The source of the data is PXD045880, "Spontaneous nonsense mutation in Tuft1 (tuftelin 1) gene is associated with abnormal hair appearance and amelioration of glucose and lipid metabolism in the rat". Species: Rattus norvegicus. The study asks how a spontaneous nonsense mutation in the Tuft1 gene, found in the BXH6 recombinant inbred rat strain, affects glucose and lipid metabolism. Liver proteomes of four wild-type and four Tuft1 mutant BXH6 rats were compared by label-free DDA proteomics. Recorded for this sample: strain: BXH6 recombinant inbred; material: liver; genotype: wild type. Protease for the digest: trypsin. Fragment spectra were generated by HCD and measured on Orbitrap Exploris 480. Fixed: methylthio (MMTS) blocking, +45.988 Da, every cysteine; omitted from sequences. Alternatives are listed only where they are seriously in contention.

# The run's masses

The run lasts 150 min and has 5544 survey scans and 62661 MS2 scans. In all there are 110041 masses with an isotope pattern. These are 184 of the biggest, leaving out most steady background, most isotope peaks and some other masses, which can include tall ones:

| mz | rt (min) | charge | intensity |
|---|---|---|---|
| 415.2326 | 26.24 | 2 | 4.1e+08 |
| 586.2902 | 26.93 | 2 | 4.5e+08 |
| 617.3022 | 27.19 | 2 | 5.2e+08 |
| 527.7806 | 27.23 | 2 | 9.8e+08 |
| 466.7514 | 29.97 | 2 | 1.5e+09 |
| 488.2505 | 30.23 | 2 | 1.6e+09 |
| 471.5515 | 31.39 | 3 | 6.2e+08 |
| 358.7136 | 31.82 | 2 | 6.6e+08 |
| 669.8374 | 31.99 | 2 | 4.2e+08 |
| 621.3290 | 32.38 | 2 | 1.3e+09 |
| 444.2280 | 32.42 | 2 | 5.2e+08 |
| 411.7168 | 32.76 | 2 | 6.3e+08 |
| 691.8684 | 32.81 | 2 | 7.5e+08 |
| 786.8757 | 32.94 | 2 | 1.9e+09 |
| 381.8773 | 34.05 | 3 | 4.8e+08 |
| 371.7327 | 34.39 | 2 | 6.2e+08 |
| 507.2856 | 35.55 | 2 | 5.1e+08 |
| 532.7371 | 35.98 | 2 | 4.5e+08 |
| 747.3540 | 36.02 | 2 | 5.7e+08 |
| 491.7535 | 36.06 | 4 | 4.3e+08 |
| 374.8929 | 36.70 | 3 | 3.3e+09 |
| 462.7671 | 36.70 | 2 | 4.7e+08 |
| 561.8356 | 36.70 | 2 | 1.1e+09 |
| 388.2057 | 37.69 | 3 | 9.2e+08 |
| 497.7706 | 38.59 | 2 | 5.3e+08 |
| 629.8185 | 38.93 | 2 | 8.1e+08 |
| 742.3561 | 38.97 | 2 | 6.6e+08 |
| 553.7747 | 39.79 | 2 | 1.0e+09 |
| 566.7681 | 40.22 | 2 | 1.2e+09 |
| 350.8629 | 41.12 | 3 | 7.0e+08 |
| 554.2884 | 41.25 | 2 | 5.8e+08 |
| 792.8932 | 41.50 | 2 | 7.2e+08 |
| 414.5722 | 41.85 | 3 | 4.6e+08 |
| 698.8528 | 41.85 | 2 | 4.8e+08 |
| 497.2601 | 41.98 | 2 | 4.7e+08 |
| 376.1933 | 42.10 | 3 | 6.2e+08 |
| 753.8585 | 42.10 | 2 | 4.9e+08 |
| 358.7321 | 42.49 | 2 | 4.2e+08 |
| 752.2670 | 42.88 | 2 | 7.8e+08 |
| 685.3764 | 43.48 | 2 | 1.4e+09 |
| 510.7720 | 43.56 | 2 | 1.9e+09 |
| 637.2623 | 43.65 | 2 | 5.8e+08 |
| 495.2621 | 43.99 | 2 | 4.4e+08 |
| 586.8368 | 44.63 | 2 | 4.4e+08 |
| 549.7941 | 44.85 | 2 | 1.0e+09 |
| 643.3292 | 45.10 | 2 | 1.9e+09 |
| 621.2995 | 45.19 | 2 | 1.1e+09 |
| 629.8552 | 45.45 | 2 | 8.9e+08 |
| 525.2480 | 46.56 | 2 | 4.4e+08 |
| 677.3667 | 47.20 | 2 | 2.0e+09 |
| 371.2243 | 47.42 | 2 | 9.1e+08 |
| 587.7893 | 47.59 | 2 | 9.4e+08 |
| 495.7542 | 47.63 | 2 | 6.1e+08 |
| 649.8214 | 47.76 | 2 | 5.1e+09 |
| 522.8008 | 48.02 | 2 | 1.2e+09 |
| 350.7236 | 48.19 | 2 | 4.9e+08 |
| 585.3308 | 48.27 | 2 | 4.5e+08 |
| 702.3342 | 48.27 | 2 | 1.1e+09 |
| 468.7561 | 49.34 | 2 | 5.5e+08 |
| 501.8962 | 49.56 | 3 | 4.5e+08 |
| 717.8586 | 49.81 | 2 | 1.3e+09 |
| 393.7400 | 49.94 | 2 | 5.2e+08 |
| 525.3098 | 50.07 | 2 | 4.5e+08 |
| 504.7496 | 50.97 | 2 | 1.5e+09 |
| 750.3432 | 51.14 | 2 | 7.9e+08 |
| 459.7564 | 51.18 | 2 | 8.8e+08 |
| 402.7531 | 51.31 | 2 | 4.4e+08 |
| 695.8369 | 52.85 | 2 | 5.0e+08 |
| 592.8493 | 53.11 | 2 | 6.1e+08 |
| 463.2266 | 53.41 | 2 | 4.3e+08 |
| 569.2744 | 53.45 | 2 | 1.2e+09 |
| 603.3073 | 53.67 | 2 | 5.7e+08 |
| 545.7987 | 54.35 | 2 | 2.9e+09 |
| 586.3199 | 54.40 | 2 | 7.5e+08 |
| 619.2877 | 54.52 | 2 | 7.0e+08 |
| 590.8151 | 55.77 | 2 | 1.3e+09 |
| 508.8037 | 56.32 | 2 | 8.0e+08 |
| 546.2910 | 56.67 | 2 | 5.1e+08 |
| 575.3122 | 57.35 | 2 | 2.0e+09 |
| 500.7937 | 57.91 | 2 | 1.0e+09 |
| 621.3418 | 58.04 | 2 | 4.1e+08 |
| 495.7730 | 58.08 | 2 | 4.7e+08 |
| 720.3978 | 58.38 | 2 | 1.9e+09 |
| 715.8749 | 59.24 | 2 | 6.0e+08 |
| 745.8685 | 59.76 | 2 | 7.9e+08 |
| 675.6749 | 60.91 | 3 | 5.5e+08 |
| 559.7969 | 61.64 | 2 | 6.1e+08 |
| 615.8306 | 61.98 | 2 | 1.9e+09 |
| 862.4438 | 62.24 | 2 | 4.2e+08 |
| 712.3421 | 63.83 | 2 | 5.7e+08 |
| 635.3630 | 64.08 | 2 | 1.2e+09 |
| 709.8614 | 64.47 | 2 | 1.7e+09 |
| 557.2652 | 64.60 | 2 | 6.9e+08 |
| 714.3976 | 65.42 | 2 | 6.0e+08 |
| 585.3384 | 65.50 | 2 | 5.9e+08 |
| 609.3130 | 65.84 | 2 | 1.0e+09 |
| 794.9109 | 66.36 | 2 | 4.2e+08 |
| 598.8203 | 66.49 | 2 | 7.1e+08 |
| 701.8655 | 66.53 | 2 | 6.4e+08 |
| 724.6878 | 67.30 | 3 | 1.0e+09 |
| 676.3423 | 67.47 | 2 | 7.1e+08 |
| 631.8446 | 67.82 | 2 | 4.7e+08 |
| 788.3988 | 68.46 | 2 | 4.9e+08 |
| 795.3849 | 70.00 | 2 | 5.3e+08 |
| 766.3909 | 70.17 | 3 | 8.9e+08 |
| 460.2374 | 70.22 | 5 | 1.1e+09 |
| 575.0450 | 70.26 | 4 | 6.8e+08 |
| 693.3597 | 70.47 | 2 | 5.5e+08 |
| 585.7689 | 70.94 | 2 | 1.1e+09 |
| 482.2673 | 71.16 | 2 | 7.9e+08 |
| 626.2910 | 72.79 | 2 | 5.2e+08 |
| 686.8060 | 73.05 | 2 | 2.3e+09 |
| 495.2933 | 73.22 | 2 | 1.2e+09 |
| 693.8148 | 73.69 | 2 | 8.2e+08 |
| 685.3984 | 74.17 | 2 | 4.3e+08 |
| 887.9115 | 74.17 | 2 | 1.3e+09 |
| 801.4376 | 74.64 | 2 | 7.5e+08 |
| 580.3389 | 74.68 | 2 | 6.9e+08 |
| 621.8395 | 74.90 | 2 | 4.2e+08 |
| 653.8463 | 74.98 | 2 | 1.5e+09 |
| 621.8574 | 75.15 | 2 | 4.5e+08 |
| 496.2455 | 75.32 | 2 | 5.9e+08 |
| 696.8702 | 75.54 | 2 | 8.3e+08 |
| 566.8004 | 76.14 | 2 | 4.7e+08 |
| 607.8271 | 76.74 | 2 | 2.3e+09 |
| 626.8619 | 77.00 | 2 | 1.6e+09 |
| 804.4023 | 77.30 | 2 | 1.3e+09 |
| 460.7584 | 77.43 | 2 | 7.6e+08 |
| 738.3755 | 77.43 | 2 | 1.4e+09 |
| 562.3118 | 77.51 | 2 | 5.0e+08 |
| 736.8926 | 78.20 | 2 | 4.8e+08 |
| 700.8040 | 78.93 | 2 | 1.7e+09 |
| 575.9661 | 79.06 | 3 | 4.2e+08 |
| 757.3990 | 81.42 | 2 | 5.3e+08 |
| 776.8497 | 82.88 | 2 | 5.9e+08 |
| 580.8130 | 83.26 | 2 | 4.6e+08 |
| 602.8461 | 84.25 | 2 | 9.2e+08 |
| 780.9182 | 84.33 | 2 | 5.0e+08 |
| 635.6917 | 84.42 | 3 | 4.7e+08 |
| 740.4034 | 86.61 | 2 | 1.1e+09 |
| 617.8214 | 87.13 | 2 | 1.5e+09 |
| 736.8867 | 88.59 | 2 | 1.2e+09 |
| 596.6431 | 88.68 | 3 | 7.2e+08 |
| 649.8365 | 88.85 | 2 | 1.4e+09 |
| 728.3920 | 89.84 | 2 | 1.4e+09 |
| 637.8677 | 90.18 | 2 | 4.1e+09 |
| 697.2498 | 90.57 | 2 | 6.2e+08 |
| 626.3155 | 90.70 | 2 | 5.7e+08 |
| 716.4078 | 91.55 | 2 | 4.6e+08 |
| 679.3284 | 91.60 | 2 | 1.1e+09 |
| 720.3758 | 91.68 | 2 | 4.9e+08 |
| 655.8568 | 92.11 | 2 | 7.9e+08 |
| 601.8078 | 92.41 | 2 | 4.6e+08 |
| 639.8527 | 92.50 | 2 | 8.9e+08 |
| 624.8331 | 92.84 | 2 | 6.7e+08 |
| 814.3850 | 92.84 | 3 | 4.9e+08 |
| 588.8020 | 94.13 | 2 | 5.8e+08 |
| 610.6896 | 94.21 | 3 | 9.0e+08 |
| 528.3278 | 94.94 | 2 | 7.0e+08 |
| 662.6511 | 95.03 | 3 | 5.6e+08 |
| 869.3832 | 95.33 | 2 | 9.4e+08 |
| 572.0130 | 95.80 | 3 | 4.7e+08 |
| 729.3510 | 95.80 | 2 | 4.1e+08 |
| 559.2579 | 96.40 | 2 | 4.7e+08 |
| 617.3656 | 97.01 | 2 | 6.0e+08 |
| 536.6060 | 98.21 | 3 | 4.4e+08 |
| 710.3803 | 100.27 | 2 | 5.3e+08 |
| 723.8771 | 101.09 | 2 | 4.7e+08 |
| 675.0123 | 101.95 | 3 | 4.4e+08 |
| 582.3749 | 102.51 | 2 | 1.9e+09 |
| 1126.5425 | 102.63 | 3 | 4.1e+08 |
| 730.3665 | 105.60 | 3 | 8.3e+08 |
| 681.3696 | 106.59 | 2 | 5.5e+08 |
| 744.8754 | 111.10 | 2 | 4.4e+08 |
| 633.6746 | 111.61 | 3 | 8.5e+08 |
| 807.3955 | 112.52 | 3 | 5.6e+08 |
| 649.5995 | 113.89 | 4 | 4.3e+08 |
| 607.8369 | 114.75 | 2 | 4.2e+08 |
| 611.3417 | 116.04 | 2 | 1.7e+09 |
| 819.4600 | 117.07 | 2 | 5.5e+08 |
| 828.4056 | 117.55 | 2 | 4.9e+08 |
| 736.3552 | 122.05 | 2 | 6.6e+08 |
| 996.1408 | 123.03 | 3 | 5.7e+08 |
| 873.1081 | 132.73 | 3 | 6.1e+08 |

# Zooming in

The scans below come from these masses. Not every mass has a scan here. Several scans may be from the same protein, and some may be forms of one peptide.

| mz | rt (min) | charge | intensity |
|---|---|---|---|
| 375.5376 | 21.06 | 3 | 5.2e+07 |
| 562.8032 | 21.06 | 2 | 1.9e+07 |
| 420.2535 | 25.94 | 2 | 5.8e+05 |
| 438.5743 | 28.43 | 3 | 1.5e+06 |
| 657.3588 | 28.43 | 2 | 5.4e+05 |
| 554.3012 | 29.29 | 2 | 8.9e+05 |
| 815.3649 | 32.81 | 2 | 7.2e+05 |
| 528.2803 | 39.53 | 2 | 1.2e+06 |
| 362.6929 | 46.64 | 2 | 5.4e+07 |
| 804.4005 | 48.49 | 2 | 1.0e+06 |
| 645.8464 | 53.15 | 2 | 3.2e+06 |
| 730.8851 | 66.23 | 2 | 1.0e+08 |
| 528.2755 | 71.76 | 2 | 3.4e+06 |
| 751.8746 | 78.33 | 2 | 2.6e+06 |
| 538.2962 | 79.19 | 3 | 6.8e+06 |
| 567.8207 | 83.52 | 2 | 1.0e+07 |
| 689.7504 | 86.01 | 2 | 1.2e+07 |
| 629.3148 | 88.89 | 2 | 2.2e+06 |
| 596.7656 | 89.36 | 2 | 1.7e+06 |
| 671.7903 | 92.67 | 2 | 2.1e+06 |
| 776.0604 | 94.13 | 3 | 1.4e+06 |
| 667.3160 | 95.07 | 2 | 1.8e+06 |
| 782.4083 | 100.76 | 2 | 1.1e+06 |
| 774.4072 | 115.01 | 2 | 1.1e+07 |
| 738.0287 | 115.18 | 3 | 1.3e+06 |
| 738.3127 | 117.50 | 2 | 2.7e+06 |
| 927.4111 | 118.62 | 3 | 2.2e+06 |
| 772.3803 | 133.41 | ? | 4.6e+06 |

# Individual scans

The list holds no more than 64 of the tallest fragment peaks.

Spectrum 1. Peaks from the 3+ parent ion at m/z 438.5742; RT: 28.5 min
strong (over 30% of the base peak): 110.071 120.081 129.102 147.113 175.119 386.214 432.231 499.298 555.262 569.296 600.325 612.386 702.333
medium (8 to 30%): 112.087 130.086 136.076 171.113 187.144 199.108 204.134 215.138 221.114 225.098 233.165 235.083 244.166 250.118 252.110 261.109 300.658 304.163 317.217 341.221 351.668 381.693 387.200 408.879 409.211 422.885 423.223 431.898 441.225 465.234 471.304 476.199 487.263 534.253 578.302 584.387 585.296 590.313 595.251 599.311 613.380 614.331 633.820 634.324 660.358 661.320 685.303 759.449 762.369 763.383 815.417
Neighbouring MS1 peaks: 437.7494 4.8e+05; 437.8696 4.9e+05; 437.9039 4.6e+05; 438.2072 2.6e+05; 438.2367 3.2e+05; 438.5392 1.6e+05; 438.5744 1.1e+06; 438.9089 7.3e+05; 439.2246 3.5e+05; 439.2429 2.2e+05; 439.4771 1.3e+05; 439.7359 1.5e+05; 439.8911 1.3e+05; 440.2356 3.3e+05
Interpretation: RGTALIFNHER
Match confidence: 99%
From: Caspase-6 (Casp6, O35397)
Ions assigned:
y1 +R 175.119
y2 +E 304.163
y3 +H 441.225
y3++ 221.114
y4 +N 555.262
y5 +F 702.333
y5++ 351.668
y6 +I 815.417
b4 386.214
b5 +L 499.298
b6 +I 612.386
b7 +F 759.449
y5-NH3 685.303
a5 471.304
a6 584.387
immonium H 110.071
immonium R-NH3 112.087
immonium F 120.081

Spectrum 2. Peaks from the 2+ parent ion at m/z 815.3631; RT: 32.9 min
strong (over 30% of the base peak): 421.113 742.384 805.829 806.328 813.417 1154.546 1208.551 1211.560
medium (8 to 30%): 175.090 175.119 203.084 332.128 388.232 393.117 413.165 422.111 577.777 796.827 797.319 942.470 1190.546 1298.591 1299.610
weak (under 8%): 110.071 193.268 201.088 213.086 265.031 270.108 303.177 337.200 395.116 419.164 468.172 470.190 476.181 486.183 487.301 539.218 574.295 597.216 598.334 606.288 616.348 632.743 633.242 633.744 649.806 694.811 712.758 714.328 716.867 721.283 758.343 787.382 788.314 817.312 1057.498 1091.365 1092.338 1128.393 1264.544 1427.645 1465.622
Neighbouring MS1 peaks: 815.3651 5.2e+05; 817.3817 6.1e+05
Interpretation: MAESGPDEAPAGEAAAR
Match confidence: 99%
From: Oxidation resistance protein 1 (Oxr1, Q4V8B0)
Ions assigned:
y1 +R 175.119
y4 +AAA 388.232
y6 +GE 574.295
y8 +PA 742.384
y9 +A 813.417
y10 +E 942.470
y11 +D 1057.498
y12 +P 1154.546
y12++ 577.777
y13 +G 1211.560
y13++ 606.288
y14 +S 1298.591
y14++ 649.806
y15 +E 1427.645
y15++ 714.328
b2 +MA 203.084
b3 +E 332.128
b4 +S 419.164
b5 +G 476.181
b8 +PDE 817.312
a2 175.090
int AE 201.088
int PD 213.086
int GPD 270.108
int PDEA 413.165

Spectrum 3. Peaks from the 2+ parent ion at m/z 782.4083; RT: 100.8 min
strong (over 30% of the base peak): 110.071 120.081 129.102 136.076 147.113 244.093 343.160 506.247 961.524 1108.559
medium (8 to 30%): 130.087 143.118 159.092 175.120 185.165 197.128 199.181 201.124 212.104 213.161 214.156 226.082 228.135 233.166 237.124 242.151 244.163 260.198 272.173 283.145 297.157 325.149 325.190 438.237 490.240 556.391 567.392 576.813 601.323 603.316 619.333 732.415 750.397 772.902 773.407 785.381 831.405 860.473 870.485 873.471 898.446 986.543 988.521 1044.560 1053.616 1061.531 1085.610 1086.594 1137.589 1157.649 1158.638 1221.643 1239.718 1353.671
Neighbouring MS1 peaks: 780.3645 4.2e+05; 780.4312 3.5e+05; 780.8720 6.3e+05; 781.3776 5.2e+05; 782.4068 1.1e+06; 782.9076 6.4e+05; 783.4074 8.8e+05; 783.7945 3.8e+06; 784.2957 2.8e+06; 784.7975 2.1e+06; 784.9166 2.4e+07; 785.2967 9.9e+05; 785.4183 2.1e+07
Interpretation: ENVIM[+15.9949]TQILPCIK
Match confidence: 90%
From: Protein phosphatase 2 scaffold subunit A alpha (Ppp2r1a, A0ABK0LN53)
Ions assigned:
y1 +K 147.113
y2 +I 260.198
y4 +PC 506.247
y5 +L 619.333
y6 +I 732.415
y7 +Q 860.473
y8 +T 961.524
y9 +M[+15.9949] 1108.559
y10 +I 1221.643
b2 +EN 244.093
b3 +V 343.160
y1-H2O 129.102
y1-NH3 130.087
y9-CH4SO 1044.560
y10-CH4SO 1157.649
b2-H2O 226.082
b3-H2O 325.149
b4-H2O 438.237
b10-H2O 1137.589
precursor-CH4SO++ 750.397

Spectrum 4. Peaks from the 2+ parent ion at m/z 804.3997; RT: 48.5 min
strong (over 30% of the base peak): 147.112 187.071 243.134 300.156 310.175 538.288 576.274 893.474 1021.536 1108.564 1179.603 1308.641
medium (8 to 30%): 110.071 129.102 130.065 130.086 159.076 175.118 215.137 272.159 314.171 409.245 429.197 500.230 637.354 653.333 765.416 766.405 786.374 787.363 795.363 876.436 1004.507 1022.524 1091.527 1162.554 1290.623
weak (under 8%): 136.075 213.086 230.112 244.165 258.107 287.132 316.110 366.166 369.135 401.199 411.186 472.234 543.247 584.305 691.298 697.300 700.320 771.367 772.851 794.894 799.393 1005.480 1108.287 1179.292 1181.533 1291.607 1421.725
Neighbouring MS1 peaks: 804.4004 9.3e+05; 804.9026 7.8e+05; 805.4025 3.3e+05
Interpretation: GELEASQQQVEVYK
Match confidence: 99%
From: GRIP and coiled-coil domain-containing protein 2 (Gcc2, D3ZZL9)
Ions assigned:
y1 +K 147.112
y2 +Y 310.175
y3 +V 409.245
y4 +E 538.288
y5 +V 637.354
y6 +Q 765.416
y7 +Q 893.474
y8 +Q 1021.536
y9 +S 1108.564
y10 +A 1179.603
y11 +E 1308.641
y12 +L 1421.725
b2 +GE 187.071
b3 +L 300.156
b4 +E 429.197
b5 +A 500.230
y1-H2O 129.102
y1-NH3 130.086
y7-NH3 876.436
y8-NH3 1004.507
y9-NH3 1091.527
y11-H2O 1290.623
y11-NH3 1291.607
b4-H2O 411.186
b11-H2O 1181.533
a2 159.076
a3 272.159
int EL-CO 215.137
int EL 243.134
int LEA 314.171
immonium Y 136.075

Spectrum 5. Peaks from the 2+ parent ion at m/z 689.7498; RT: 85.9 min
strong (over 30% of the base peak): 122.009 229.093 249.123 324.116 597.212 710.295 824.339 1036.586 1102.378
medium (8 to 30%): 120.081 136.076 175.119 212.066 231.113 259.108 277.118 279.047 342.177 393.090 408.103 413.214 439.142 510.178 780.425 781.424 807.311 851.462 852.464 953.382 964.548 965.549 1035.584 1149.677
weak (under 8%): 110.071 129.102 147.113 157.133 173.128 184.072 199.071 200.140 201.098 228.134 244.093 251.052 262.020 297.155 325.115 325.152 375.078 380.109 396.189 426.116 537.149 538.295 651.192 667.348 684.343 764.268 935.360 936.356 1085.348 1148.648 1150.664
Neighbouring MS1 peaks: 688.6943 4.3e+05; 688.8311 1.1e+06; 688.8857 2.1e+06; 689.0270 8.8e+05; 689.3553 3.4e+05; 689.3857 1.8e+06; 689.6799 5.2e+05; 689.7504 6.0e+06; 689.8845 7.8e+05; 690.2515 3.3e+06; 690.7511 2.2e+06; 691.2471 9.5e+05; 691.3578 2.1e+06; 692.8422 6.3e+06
Interpretation: EFCENLSADCR
Match confidence: 99%
From: Protein phosphatase 2 scaffold subunit A alpha (Ppp2r1a, A0ABK0LN53)
Ions assigned:
y1 +R 175.119
y2 +C 324.116
y3 +D 439.142
y4 +A 510.178
y5 +S 597.212
y6 +L 710.295
y7 +N 824.339
y8 +E 953.382
y9 +C 1102.378
b2 +EF 277.118
b3 +C 426.116
y7-NH3 807.311
y8-NH3 936.356
y9-NH3 1085.348
b2-H2O 259.108
b3-H2O 408.103
b4-H2O 537.149
b5-H2O 651.192
b6-H2O 764.268
a2 249.123
int NL-CO 200.140
int NL 228.134
int EN 244.093
int CE-CO 251.052
int CE 279.047
int CEN-H2O 375.078
int CEN 393.090
immonium F 120.081
Likely interfering peptide: NNIALALEVTYR/2 at m/z 688.88, with b2 229.093, b3 342.177, b4 413.214, y4 538.295, y6 780.425, y7 851.462, y8 964.548, y9 1035.584

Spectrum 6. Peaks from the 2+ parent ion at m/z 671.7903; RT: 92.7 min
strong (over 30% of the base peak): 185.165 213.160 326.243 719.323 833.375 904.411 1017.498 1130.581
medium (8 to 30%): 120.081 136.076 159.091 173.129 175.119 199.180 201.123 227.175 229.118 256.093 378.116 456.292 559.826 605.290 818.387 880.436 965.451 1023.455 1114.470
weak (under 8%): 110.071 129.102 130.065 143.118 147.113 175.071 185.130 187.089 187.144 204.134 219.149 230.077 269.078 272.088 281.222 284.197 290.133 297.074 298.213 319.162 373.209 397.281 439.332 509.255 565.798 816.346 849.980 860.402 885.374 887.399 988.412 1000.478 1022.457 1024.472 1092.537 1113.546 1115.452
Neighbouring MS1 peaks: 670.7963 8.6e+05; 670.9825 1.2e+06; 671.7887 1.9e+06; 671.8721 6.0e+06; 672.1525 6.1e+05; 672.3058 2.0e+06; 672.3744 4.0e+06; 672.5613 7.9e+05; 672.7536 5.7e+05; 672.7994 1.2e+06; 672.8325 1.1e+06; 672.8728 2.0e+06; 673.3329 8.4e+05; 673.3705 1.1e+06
Interpretation: DLCFVGEDVDGK
Match confidence: 99%
From: CTP synthase 2 (Ctps2, Q5U2N0)
Ions assigned:
y1 +K 147.113
y2 +G 204.134
y3 +D 319.162
y7 719.323
y8 +V 818.387
y9 +F 965.451
b2 +DL 229.118
b3 +C 378.116
y1-H2O 129.102
a2 201.123
immonium F 120.081

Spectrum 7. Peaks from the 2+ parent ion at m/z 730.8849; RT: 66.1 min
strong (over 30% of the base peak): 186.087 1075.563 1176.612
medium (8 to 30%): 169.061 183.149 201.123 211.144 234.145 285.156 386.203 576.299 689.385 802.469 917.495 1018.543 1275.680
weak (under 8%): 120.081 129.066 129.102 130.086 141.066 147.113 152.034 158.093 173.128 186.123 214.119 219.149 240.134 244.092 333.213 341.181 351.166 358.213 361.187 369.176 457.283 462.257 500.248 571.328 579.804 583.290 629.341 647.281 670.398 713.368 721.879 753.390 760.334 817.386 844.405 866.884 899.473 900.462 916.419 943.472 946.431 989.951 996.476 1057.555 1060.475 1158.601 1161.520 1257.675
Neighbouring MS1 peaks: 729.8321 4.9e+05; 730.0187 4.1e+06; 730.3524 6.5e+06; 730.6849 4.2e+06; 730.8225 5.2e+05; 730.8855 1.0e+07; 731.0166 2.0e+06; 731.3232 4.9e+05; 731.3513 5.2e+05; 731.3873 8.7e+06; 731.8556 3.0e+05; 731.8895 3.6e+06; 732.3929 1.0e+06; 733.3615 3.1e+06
Interpretation: GQVTGTDLINEVSK
Match confidence: 99%
From: Sterol-4-alpha-carboxylate 3-dehydrogenase, decarboxylating (Nsdhl, Q5PPL3)
Ions assigned:
y1 +K 147.113
y2 +S 234.145
y3 +V 333.213
y4 +E 462.257
y5 +N 576.299
y6 +I 689.385
y7 +L 802.469
y8 +D 917.495
y9 +T 1018.543
y10 +G 1075.563
y11 +T 1176.612
y12 +V 1275.680
b2 +GQ 186.087
b3 +V 285.156
b4 +T 386.203
y1-H2O 129.102
y1-NH3 130.086
y8-NH3 900.462
y10-H2O 1057.555
y11-H2O 1158.601
y11-H2O++ 579.804
y12-H2O 1257.675
y12-H2O++ 629.341
b2-NH3 169.061
b4-NH3 369.176
a2 158.093
precursor-H2O++ 721.879
int VT-CO 173.128
int VT 201.123
int NE 244.092

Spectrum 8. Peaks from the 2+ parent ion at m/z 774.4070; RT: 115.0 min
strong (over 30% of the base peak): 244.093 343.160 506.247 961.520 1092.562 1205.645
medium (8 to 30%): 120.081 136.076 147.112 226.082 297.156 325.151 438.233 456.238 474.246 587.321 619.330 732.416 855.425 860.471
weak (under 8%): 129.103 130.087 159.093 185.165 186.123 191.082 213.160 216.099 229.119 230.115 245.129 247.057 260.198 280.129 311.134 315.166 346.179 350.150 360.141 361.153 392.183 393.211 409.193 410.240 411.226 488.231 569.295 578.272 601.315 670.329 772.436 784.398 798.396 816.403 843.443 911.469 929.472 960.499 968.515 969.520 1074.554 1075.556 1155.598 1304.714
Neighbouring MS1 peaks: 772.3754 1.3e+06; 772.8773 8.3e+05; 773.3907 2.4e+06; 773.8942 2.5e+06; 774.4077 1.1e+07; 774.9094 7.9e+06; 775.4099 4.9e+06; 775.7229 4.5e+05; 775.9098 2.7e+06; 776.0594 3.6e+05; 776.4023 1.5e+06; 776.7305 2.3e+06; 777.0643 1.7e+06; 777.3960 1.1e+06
Compared with scan 3, the neutral mass is about 16.00 Da lighter. Shared peaks include scan 3's b3, y1, y2, y4, y5, y6, y7 and y8. Moved by the same mass: scan 3's y9 to 1092.562, y10 to 1205.645.
Interpretation: ENVIMTQILPCIK
Match confidence: 99%
From: Protein phosphatase 2 scaffold subunit A alpha (Ppp2r1a, A0ABK0LN53)
Ions assigned:
y1 +K 147.112
y2 +I 260.198
y3 +C 409.193
y4 +P 506.247
y5 +L 619.330
y6 +I 732.416
y7 +Q 860.471
y8 +T 961.520
y9 +M 1092.562
y10 +I 1205.645
y11 +V 1304.714
b2 +EN 244.093
b3 +V 343.160
b8 929.472
y1-H2O 129.103
y1-NH3 130.087
y7-NH3 843.443
y9-H2O 1074.554
b2-H2O 226.082
b3-H2O 325.151
b4-H2O 438.233
b6-H2O 670.329
b8-H2O 911.469
a2 216.099
a3 315.166
int VI-CO 185.165
int VI 213.160
int TQ 230.115
int IM 245.129
int PC 247.057
int IMT 346.179
int LPC 360.141
int MTQ 361.153
y9-H2O isotope 1075.556

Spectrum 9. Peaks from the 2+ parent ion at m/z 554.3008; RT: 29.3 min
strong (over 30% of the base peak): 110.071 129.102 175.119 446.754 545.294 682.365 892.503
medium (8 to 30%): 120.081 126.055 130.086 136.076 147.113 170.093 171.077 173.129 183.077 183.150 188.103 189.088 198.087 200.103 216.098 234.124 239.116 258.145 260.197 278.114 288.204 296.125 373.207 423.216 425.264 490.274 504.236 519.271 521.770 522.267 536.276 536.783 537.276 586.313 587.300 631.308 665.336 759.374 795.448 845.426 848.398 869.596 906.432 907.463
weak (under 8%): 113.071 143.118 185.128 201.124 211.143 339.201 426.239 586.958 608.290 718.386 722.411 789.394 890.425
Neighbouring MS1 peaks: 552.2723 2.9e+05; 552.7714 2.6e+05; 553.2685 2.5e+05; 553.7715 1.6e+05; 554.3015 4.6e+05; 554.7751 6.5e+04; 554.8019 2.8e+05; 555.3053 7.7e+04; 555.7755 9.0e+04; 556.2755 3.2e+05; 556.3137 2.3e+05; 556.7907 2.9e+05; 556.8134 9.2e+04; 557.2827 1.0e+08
Interpretation: QSPLQEHLR
Match confidence: 99%
From: COMM domain containing 4 (Commd4, A0A8I5ZSV2)
Ions assigned:
y1 +R 175.119
y2 +L 288.204
y3 +H 425.264
y5 +QE 682.365
y6 +L 795.448
y7 +P 892.503
y7++ 446.754
y8++ +S 490.274
b2 +QS 216.098
b4 +PL 426.239
b2-H2O 198.087
b3-NH3 296.125
b5-NH3 537.276
b6-H2O 665.336
a2 188.103
precursor-H2O++ 545.294
int PL-CO 183.150
int PL 211.143
int PLQ 339.201
int PLQEHL 718.386
immonium H 110.071

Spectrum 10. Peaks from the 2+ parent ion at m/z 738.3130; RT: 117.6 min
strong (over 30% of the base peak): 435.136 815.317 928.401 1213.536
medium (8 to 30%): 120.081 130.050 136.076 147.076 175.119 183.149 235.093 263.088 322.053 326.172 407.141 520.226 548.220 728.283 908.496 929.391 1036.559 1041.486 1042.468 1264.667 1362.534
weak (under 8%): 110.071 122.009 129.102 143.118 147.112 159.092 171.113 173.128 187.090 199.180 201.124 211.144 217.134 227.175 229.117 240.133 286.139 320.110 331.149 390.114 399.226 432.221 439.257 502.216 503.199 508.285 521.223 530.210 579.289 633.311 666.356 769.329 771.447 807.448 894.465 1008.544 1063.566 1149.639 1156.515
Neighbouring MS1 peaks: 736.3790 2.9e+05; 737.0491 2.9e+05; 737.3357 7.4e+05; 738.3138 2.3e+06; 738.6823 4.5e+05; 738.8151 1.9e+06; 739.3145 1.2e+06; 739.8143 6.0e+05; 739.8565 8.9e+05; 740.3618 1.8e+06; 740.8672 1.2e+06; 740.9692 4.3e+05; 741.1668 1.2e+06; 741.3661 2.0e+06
Interpretation: LCGDLISCFQER
Match confidence: 99%
From: Protein kinase C and casein kinase substrate in neurons 3 (Pacsin3, A0A8I6AS02)
Ions assigned:
y1 +R 175.119
y3 +QE 432.221
y4 +F 579.289
y5 +C 728.283
y6 +S 815.317
y7 +I 928.401
y8 +L 1041.486
y9 +D 1156.515
y10 +G 1213.536
y11 +C 1362.534
b2 +LC 263.088
b3 +G 320.110
b4 +D 435.136
b5 +L 548.220
b5-H2O 530.210
a2 235.093
a4 407.141
a5 520.226
int IS-CO 173.128
int LI-CO 199.180
int IS 201.124
int LI 227.175
int DL 229.117
int GDL 286.139
int CGD 322.053
int GDLI 399.226
immonium F 120.081

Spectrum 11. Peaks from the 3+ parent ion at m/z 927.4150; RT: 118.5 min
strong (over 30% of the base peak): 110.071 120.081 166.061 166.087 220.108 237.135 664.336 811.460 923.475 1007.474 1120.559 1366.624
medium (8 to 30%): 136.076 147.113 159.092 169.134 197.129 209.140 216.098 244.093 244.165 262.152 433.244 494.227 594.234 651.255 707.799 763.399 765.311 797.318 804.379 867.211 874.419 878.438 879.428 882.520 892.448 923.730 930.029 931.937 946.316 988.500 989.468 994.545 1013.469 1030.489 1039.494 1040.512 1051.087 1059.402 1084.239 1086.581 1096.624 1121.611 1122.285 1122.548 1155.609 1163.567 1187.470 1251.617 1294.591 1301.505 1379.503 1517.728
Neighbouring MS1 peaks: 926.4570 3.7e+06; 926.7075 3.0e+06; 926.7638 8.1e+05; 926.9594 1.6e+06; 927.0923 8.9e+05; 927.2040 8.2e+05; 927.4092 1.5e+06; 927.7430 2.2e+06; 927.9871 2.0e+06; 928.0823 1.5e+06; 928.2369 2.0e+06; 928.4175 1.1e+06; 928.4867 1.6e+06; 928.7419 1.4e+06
Interpretation: DGTSHPAMCLQNIDMLDEVGLTDMK
Match confidence: 99%
From: Acylcarnitine hydrolase (Ces2c, O70631)
Ions assigned:
y1 +K 147.113
y4 +TDM 494.227
y6 +GL 664.336
y7 +V 763.399
y8 +E 892.448
y9 +D 1007.474
y10 +L 1120.559
y12 +DM 1366.624
b8 797.318
b9 +C 946.316
b10 +L 1059.402
b11 +Q 1187.470
b11++ 594.234
b12 +N 1301.505
b12++ 651.255
b13++ +I 707.799
b14++ +D 765.311
y8-H2O 874.419
y9-H2O 989.468
immonium H 110.071

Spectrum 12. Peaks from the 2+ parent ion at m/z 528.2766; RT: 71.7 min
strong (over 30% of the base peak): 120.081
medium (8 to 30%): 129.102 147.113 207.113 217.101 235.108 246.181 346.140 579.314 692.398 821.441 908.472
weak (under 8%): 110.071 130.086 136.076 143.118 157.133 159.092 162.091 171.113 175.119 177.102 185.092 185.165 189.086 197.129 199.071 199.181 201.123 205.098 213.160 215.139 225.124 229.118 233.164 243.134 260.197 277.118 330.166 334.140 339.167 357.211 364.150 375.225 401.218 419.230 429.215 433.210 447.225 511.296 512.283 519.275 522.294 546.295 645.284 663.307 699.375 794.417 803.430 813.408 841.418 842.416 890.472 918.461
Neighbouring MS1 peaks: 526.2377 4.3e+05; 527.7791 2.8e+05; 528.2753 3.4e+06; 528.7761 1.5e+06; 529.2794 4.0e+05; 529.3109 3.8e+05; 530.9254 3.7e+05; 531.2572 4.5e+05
Interpretation: FSELGFEVK
Match confidence: 99%
From: Caspase-6 (Casp6, O35397)
Ions assigned:
y1 +K 147.113
y2 +V 246.181
y3 +E 375.225
y4 +F 522.294
y5 +G 579.314
y6 +L 692.398
y7 +E 821.441
y8 +S 908.472
b2 +FS 235.108
b3 +E 364.150
y1-H2O 129.102
y1-NH3 130.086
y3-H2O 357.211
y7-H2O 803.430
b3-H2O 346.140
b6-H2O 663.307
a2 207.113
int LG-CO 143.118
int LG 171.113
int GF-CO 177.102
int EV-CO 201.123
int GF 205.098
int EL-CO 215.139
int EL-H2O 225.124
int EV 229.118
int EL 243.134
int FE 277.118
int SEL 330.166
int GFE 334.140
int GFEV 433.210
int ELGF 447.225
immonium F 120.081

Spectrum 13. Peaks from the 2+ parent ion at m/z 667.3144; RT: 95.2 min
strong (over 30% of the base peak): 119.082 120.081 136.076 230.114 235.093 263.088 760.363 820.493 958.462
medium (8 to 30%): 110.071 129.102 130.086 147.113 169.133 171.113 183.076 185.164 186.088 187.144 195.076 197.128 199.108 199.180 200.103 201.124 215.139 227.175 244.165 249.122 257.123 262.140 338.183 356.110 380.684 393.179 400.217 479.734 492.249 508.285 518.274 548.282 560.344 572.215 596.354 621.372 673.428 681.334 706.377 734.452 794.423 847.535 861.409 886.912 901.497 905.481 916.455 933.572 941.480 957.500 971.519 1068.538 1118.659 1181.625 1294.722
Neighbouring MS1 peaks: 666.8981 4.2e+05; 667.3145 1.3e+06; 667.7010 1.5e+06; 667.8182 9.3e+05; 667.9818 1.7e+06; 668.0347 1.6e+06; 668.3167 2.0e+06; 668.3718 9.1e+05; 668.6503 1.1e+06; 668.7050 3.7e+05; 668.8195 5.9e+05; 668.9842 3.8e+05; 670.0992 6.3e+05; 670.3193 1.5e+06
Interpretation: CLLPTPDEFPR
Match confidence: 90%
From: WD repeat domain 33 (Wdr33, A0ABK0M9S0)
Ions assigned:
y4 548.282
y6 +PD 760.363
y6++ 380.684
y7 +T 861.409
y8 +P 958.462
y8++ 479.734
b2 +CL 263.088
a2 235.093
immonium F 120.081

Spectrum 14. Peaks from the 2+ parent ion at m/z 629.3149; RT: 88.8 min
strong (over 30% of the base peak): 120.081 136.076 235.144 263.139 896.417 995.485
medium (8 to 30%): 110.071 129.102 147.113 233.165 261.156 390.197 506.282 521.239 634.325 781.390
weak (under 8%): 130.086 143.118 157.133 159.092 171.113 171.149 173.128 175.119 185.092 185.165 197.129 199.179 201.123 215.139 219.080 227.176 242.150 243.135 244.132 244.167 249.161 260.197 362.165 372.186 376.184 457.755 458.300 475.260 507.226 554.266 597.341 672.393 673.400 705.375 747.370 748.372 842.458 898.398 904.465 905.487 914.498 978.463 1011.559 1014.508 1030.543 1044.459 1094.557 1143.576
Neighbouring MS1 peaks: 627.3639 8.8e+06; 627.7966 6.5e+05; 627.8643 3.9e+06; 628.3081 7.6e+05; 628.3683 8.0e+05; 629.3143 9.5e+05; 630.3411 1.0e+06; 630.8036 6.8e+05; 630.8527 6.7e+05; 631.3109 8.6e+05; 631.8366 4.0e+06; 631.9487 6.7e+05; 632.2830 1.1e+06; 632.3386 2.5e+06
Interpretation: YVVDFLMENK
Match confidence: 99%
From: Translation initiation factor eIF2B subunit gamma (Eif2b3, P70541)
Ions assigned:
y1 +K 147.113
y2 +N 261.156
y3 +E 390.197
y4 +M 521.239
y5 +L 634.325
y6 +F 781.390
y7 +D 896.417
y8 +V 995.485
y9 +V 1094.557
b2 +YV 263.139
y1-H2O 129.102
y1-NH3 130.086
y2-NH3 244.132
y3-H2O 372.186
y8-NH3 978.463
a2 235.144
int DFL 376.184
int DFLM 507.226
immonium F 120.081
immonium Y 136.076

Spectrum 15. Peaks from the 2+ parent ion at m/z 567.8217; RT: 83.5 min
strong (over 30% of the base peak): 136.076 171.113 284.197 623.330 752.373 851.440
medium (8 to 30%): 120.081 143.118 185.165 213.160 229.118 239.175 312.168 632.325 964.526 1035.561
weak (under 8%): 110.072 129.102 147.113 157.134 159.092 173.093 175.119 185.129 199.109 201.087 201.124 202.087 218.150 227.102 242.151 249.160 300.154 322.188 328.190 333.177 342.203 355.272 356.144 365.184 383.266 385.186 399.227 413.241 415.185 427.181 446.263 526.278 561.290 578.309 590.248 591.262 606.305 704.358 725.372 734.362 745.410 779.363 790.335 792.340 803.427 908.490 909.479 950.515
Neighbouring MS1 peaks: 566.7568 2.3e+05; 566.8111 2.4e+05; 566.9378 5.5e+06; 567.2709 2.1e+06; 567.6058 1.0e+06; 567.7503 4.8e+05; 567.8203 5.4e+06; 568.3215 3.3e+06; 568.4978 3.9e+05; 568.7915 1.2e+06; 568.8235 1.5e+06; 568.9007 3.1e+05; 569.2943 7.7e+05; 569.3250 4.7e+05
Interpretation: VAIVEPGFFR
Match confidence: 99%
From: Retinol dehydrogenase 16 (Rdh16, P50170)
Ions assigned:
y1 +R 175.119
y2 +F 322.188
y4 +GF 526.278
y5 +P 623.330
y5++ 312.168
y6 +E 752.373
y7 +V 851.440
y8 +I 964.526
y9 +A 1035.561
b2 +VA 171.113
b3 +I 284.197
b4 +V 383.266
y5-NH3 606.305
y6-H2O 734.362
a2 143.118
a4 355.272
int AI-CO 157.134
int AI 185.129
int IV-CO 185.165
int EP-CO 199.109
int VE-CO 201.124
int IV 213.160
int EP 227.102
int VE 229.118
int IVE 342.203
int AIVE 413.241
immonium F 120.081

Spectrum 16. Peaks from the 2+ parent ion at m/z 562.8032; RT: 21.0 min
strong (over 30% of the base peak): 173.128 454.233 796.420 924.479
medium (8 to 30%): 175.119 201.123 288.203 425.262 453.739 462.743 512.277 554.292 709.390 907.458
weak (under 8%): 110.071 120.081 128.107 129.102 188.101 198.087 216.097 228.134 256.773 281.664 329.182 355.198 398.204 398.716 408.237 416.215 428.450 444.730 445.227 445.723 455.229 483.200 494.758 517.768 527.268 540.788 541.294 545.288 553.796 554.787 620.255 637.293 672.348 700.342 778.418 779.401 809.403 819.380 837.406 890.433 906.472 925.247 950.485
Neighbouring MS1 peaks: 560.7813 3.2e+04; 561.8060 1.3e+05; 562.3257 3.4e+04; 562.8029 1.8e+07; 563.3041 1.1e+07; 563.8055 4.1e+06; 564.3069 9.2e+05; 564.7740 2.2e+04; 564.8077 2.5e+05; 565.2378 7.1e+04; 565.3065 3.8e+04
Interpretation: TVQSFHHLR
Match confidence: 99%
From: Sterol-4-alpha-carboxylate 3-dehydrogenase, decarboxylating (Nsdhl, Q5PPL3)
Ions assigned:
y1 +R 175.119
y2 +L 288.203
y3 +H 425.262
y4++ +H 281.664
y5 +F 709.390
y5++ 355.198
y6 +S 796.420
y6++ 398.716
y7 +Q 924.479
y7++ 462.743
y8++ +V 512.277
b2 +TV 201.123
b3 +Q 329.182
b4 +S 416.215
b6 +FH 700.342
b7 +H 837.406
b8 +L 950.485
y3-NH3 408.237
y6-H2O 778.418
y6-NH3 779.401
y7-H2O 906.472
y7-NH3 907.458
y7-H2O++ 453.739
y7-NH3++ 454.233
b4-H2O 398.204
a2 173.128
a6 672.348
a7 809.403
precursor-H2O++ 553.796
precursor-NH3++ 554.292
int QS-CO 188.101
int QS-H2O 198.087
int QS 216.097
int VQ 228.134
immonium H 110.071
immonium F 120.081

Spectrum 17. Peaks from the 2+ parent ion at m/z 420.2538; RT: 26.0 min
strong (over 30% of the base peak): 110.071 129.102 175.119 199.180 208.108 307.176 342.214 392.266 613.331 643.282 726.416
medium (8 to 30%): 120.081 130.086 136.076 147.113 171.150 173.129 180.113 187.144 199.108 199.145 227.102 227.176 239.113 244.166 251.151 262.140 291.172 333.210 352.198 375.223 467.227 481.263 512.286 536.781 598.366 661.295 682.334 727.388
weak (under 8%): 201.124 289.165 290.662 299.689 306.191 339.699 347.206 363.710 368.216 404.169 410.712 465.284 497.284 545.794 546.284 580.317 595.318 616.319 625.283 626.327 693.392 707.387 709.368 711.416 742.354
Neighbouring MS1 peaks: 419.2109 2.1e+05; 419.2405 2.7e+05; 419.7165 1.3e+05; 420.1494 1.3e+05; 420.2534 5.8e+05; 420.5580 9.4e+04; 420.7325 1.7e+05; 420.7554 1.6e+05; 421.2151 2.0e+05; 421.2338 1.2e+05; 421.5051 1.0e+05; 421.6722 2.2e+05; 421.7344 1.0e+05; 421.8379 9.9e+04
Interpretation: LITHLDK
Match confidence: 99%
From: DNA topoisomerase I, mitochondrial (Top1mt, Q6IM78)
Ions assigned:
y1 +K 147.113
y2 +D 262.140
y3 +L 375.223
y4 +H 512.286
y5 +T 613.331
y6 +I 726.416
y6++ 363.710
b2 +LI 227.176
b4 +TH 465.284
b6 +LD 693.392
b6++ 347.206
y1-H2O 129.102
y1-NH3 130.086
y5-H2O 595.318
a2 199.180
int ITH 352.198
int THLD 467.227
immonium H 110.071

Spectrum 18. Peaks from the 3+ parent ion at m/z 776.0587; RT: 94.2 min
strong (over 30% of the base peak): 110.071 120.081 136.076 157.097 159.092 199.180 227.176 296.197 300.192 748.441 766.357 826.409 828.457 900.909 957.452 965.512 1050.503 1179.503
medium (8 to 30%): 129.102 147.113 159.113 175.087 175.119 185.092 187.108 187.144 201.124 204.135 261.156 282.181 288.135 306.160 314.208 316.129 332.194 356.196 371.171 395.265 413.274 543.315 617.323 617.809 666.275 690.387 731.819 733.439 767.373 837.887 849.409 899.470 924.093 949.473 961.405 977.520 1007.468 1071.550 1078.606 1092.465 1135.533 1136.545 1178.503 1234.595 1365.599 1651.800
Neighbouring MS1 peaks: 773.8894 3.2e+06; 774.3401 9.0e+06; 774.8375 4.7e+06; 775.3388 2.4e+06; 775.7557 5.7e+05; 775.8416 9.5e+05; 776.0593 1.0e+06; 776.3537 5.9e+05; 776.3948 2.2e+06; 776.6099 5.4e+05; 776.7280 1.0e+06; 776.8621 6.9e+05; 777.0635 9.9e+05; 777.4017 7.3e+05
Interpretation: LLSVLCPEESMIHPSAQIANK
Match confidence: 99%
From: Translation initiation factor eIF2B subunit gamma (Eif2b3, P70541)
Ions assigned:
y1 +K 147.113
y2 +N 261.156
y3 +A 332.194
y8 828.457
y9 +H 965.512
y10 +I 1078.606
y15 1651.800
y15++ 826.409
y16++ +C 900.909
y17++ +L 957.452
y19++ +SV 1050.503
b2 +LL 227.176
b3 +S 314.208
b4 +V 413.274
y1-H2O 129.102
b3-H2O 296.197
b4-H2O 395.265
a2 199.180
int PS-CO 157.097
int SV-CO 159.113
int PS 185.092
int SV 187.108
int LS 201.124
int LSV-H2O 282.181
int LSV 300.192
immonium H 110.071

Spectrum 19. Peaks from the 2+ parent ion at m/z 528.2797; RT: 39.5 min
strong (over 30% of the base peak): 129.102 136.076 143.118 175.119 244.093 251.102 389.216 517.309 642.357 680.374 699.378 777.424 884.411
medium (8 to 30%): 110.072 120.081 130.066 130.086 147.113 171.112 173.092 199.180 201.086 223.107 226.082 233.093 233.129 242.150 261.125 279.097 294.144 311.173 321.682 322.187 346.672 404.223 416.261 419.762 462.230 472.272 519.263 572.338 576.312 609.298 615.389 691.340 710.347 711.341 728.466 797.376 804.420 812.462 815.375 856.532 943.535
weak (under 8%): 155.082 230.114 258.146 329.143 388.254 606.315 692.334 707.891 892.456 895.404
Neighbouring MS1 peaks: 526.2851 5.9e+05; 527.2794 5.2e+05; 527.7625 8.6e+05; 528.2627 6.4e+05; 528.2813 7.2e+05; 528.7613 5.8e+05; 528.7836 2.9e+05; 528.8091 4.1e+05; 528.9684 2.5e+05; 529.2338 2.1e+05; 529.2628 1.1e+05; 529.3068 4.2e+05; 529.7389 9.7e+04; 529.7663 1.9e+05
Interpretation: ENIGPELQR
Match confidence: 99%
From: Xaa-Pro aminopeptidase 2 (Xpnpep2, Q99MA2)
Ions assigned:
y1 +R 175.119
y3 +LQ 416.261
y5 +PE 642.357
y5++ 321.682
y6 +G 699.378
y7 +I 812.462
b2 +EN 244.093
b2-H2O 226.082

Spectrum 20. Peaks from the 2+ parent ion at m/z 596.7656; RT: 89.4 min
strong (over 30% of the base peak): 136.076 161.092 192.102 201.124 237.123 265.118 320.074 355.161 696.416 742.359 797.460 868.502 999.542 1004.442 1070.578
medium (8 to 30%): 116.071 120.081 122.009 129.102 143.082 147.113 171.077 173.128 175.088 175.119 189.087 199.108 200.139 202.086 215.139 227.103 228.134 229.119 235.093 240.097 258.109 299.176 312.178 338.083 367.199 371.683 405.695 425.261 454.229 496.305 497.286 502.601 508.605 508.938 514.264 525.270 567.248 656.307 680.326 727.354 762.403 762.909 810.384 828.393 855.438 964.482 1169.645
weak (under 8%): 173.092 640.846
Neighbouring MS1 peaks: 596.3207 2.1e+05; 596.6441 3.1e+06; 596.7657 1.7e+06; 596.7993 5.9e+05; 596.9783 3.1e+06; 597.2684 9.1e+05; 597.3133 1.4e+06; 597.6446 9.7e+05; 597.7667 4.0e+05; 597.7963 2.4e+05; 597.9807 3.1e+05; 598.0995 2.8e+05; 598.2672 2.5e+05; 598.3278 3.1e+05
Interpretation: STCLPMFGYK
Match confidence: 99%
From: Integrin beta-3 (Itgb3, Q8R2H2)
Ions assigned:
y1 +K 147.113
y3 +GY 367.199
y4 +F 514.264
y6 +PM 742.359
y6++ 371.683
y7 +L 855.438
y8 +C 1004.442
b2 +ST 189.087
b3 +C 338.083
y1-H2O 129.102
b2-H2O 171.077
b3-H2O 320.074
a2 161.092
immonium F 120.081
immonium Y 136.076

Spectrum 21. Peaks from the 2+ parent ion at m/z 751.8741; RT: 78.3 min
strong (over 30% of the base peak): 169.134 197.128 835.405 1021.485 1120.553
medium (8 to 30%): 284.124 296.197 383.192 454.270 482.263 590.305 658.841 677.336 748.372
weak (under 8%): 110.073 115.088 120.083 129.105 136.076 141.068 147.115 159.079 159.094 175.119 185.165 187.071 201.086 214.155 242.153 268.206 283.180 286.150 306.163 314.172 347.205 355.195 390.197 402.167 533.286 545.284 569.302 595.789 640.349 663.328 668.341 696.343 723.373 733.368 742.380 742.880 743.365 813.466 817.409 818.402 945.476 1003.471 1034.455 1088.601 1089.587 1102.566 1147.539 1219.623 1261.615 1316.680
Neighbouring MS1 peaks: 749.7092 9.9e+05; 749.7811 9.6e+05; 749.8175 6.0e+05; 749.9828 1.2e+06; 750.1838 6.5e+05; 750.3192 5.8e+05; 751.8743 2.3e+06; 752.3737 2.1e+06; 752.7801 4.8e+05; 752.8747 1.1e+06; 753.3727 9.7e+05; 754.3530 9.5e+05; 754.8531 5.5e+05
Interpretation: GEPVVWSASGWTAR
Match confidence: 99%
From: Peptide deformylase (Pdf, F1LVY9)
Ions assigned:
y1 +R 175.119
y3 +TA 347.205
y4 +W 533.286
y5 +G 590.305
y6 +S 677.336
y7 +A 748.372
y8 +S 835.405
y9 +W 1021.485
y10 +V 1120.553
y11 +V 1219.623
y12 +P 1316.680
y12++ 658.841
b2 +GE 187.071
b3 +P 284.124
b4 +V 383.192
b5 +V 482.263
b6 +W 668.341
y9-H2O 1003.471
a2 159.079
a4 355.195
a5 454.270
a6 640.349
precursor-NH3++ 743.365
int PV-CO 169.134
int PV 197.128
int PVV 296.197
immonium W 159.094

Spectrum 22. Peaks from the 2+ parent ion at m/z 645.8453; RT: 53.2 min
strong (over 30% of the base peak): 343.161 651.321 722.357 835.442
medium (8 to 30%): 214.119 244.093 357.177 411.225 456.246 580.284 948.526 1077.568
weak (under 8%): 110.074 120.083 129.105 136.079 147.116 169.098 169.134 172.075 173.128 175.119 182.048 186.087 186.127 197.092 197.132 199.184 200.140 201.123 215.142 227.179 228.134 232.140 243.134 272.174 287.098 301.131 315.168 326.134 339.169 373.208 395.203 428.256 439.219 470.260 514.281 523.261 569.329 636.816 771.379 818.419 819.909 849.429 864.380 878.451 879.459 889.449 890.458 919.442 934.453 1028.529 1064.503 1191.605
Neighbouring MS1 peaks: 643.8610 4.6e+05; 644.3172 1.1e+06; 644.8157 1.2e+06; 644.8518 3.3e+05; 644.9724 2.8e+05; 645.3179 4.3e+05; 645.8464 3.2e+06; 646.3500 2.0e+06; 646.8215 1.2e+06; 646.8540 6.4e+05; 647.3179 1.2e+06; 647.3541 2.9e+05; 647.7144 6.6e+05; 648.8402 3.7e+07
Interpretation: VNELIAAGQYGR
Match confidence: 99%
From: Large ribosomal subunit protein bL21m (Mrpl21, A0A8I5ZYV7)
Ions assigned:
y1 +R 175.119
y2 +G 232.140
y3 +Y 395.203
y4 +Q 523.261
y5 +G 580.284
y6 +A 651.321
y7 +A 722.357
y8 +I 835.442
y9 +L 948.526
y10 +E 1077.568
y11 +N 1191.605
b2 +VN 214.119
b3 +E 343.161
b4 +L 456.246
b5 +I 569.329
y8-NH3 818.419
b2-NH3 197.092
b3-NH3 326.134
b4-NH3 439.219
b9-NH3 879.459
a3 315.168
int GQ 186.087
int EL 243.134
int NE 244.093
int NEL-H2O 339.169
int NEL 357.177
int NELI 470.260

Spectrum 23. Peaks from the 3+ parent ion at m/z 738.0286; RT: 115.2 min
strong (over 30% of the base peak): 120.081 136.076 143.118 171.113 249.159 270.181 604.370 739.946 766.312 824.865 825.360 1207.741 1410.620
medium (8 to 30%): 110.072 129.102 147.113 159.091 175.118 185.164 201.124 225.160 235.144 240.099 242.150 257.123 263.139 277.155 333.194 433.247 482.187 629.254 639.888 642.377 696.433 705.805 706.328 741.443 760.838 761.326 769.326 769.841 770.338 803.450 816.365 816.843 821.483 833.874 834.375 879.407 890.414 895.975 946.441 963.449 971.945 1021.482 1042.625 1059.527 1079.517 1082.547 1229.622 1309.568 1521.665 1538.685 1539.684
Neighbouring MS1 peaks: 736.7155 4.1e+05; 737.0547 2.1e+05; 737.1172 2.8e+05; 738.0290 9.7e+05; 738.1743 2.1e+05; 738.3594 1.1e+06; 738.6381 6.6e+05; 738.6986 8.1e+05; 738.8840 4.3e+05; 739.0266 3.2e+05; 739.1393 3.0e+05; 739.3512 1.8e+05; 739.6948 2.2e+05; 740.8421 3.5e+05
Interpretation: GLVYIQQTDDSLIHFCWK
Match confidence: 99%
From: Proteasomal ubiquitin receptor ADRM1 (Adrm1, Q9JMB5)
Ions assigned:
y1 +K 147.113
y2 +W 333.194
y3 +C 482.187
y4 +F 629.254
y5 +H 766.312
y6 +I 879.407
y8 +SL 1079.517
y10 +DD 1309.568
y11 +T 1410.620
y11++ 705.805
y12 +Q 1538.685
y12++ 769.841
y13++ +Q 833.874
y14++ +I 890.414
y15++ +Y 971.945
y16++ +V 1021.482
b2 +GL 171.113
b3 +V 270.181
b4 +Y 433.247
y1-H2O 129.102
y12-NH3 1521.665
y12-H2O++ 760.838
y12-NH3++ 761.326
y13-H2O++ 824.865
y13-NH3++ 825.360
a2 143.118
int SL 201.124
int VY-CO 235.144
int IQ 242.150
int YI-CO 249.159
int QQ 257.123
int VY 263.139
int YI 277.155
immonium H 110.072
immonium F 120.081
immonium Y 136.076
immonium W 159.091
y12++ isotope 770.338
y13++ isotope 834.375
y12 isotope 1539.684

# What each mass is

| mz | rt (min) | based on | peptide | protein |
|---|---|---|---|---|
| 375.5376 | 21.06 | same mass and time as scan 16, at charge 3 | TVQSFHHLR | Nsdhl |
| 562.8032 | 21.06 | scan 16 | TVQSFHHLR | Nsdhl |
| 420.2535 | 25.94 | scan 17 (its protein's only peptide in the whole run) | LITHLDK | Top1mt (rests on one peptide) |
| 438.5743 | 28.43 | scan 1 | RGTALIFNHER | Casp6 |
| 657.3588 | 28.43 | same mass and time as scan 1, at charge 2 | RGTALIFNHER | Casp6 |
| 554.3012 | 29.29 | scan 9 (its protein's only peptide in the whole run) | QSPLQEHLR | Commd4 (rests on one peptide) |
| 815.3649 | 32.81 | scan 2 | MAESGPDEAPAGEAAAR | Oxr1 |
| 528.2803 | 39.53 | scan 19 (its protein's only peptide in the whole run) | ENIGPELQR | Xpnpep2 (rests on one peptide) |
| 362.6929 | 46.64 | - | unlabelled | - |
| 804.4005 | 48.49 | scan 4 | GELEASQQQVEVYK | Gcc2 |
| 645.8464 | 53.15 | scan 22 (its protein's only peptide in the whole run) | VNELIAAGQYGR | Mrpl21 (rests on one peptide) |
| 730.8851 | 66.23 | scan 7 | GQVTGTDLINEVSK | Nsdhl |
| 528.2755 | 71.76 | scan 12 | FSELGFEVK | Casp6 |
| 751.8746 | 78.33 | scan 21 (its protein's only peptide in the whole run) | GEPVVWSASGWTAR | Pdf (rests on one peptide) |
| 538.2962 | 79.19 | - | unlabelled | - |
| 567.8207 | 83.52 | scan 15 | VAIVEPGFFR | Rdh16 |
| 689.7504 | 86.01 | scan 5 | EFCENLSADCR | Ppp2r1a |
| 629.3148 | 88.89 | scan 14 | YVVDFLMENK | Eif2b3 |
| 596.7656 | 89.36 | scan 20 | STCLPMFGYK | Itgb3 |
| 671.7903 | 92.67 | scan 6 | DLCFVGEDVDGK | Ctps2 |
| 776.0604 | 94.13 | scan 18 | LLSVLCPEESMIHPSAQIANK | Eif2b3 |
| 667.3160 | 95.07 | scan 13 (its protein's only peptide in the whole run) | CLLPTPDEFPR | Wdr33 (rests on one peptide) |
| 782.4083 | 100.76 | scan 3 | ENVIM[+15.9949]TQILPCIK | Ppp2r1a |
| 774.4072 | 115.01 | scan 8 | ENVIMTQILPCIK | Ppp2r1a |
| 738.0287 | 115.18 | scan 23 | GLVYIQQTDDSLIHFCWK | Adrm1 |
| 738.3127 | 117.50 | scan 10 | LCGDLISCFQER | Pacsin3 |
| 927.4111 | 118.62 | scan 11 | DGTSHPAMCLQNIDMLDEVGLTDMK | Ces2c |
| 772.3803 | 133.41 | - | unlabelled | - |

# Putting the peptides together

- Scans 1 and 12: 2 peptides of Caspase-6 (Casp6, O35397). These scans cover residues 27-37 and 61-69 of its 277 residues.
- Scans 3, 5 and 8: 2 peptides of Protein phosphatase 2 scaffold subunit A alpha (Ppp2r1a, A0ABK0LN53). These scans cover residues 312-335 of its 593 residues.
- Scans 7 and 16: 2 peptides of Sterol-4-alpha-carboxylate 3-dehydrogenase, decarboxylating (Nsdhl, Q5PPL3). These scans cover residues 12-25 and 351-359 of its 362 residues.
- Scans 14 and 18: 2 peptides of Translation initiation factor eIF2B subunit gamma (Eif2b3, P70541). These scans cover residues 210-219 and 329-349 of its 452 residues.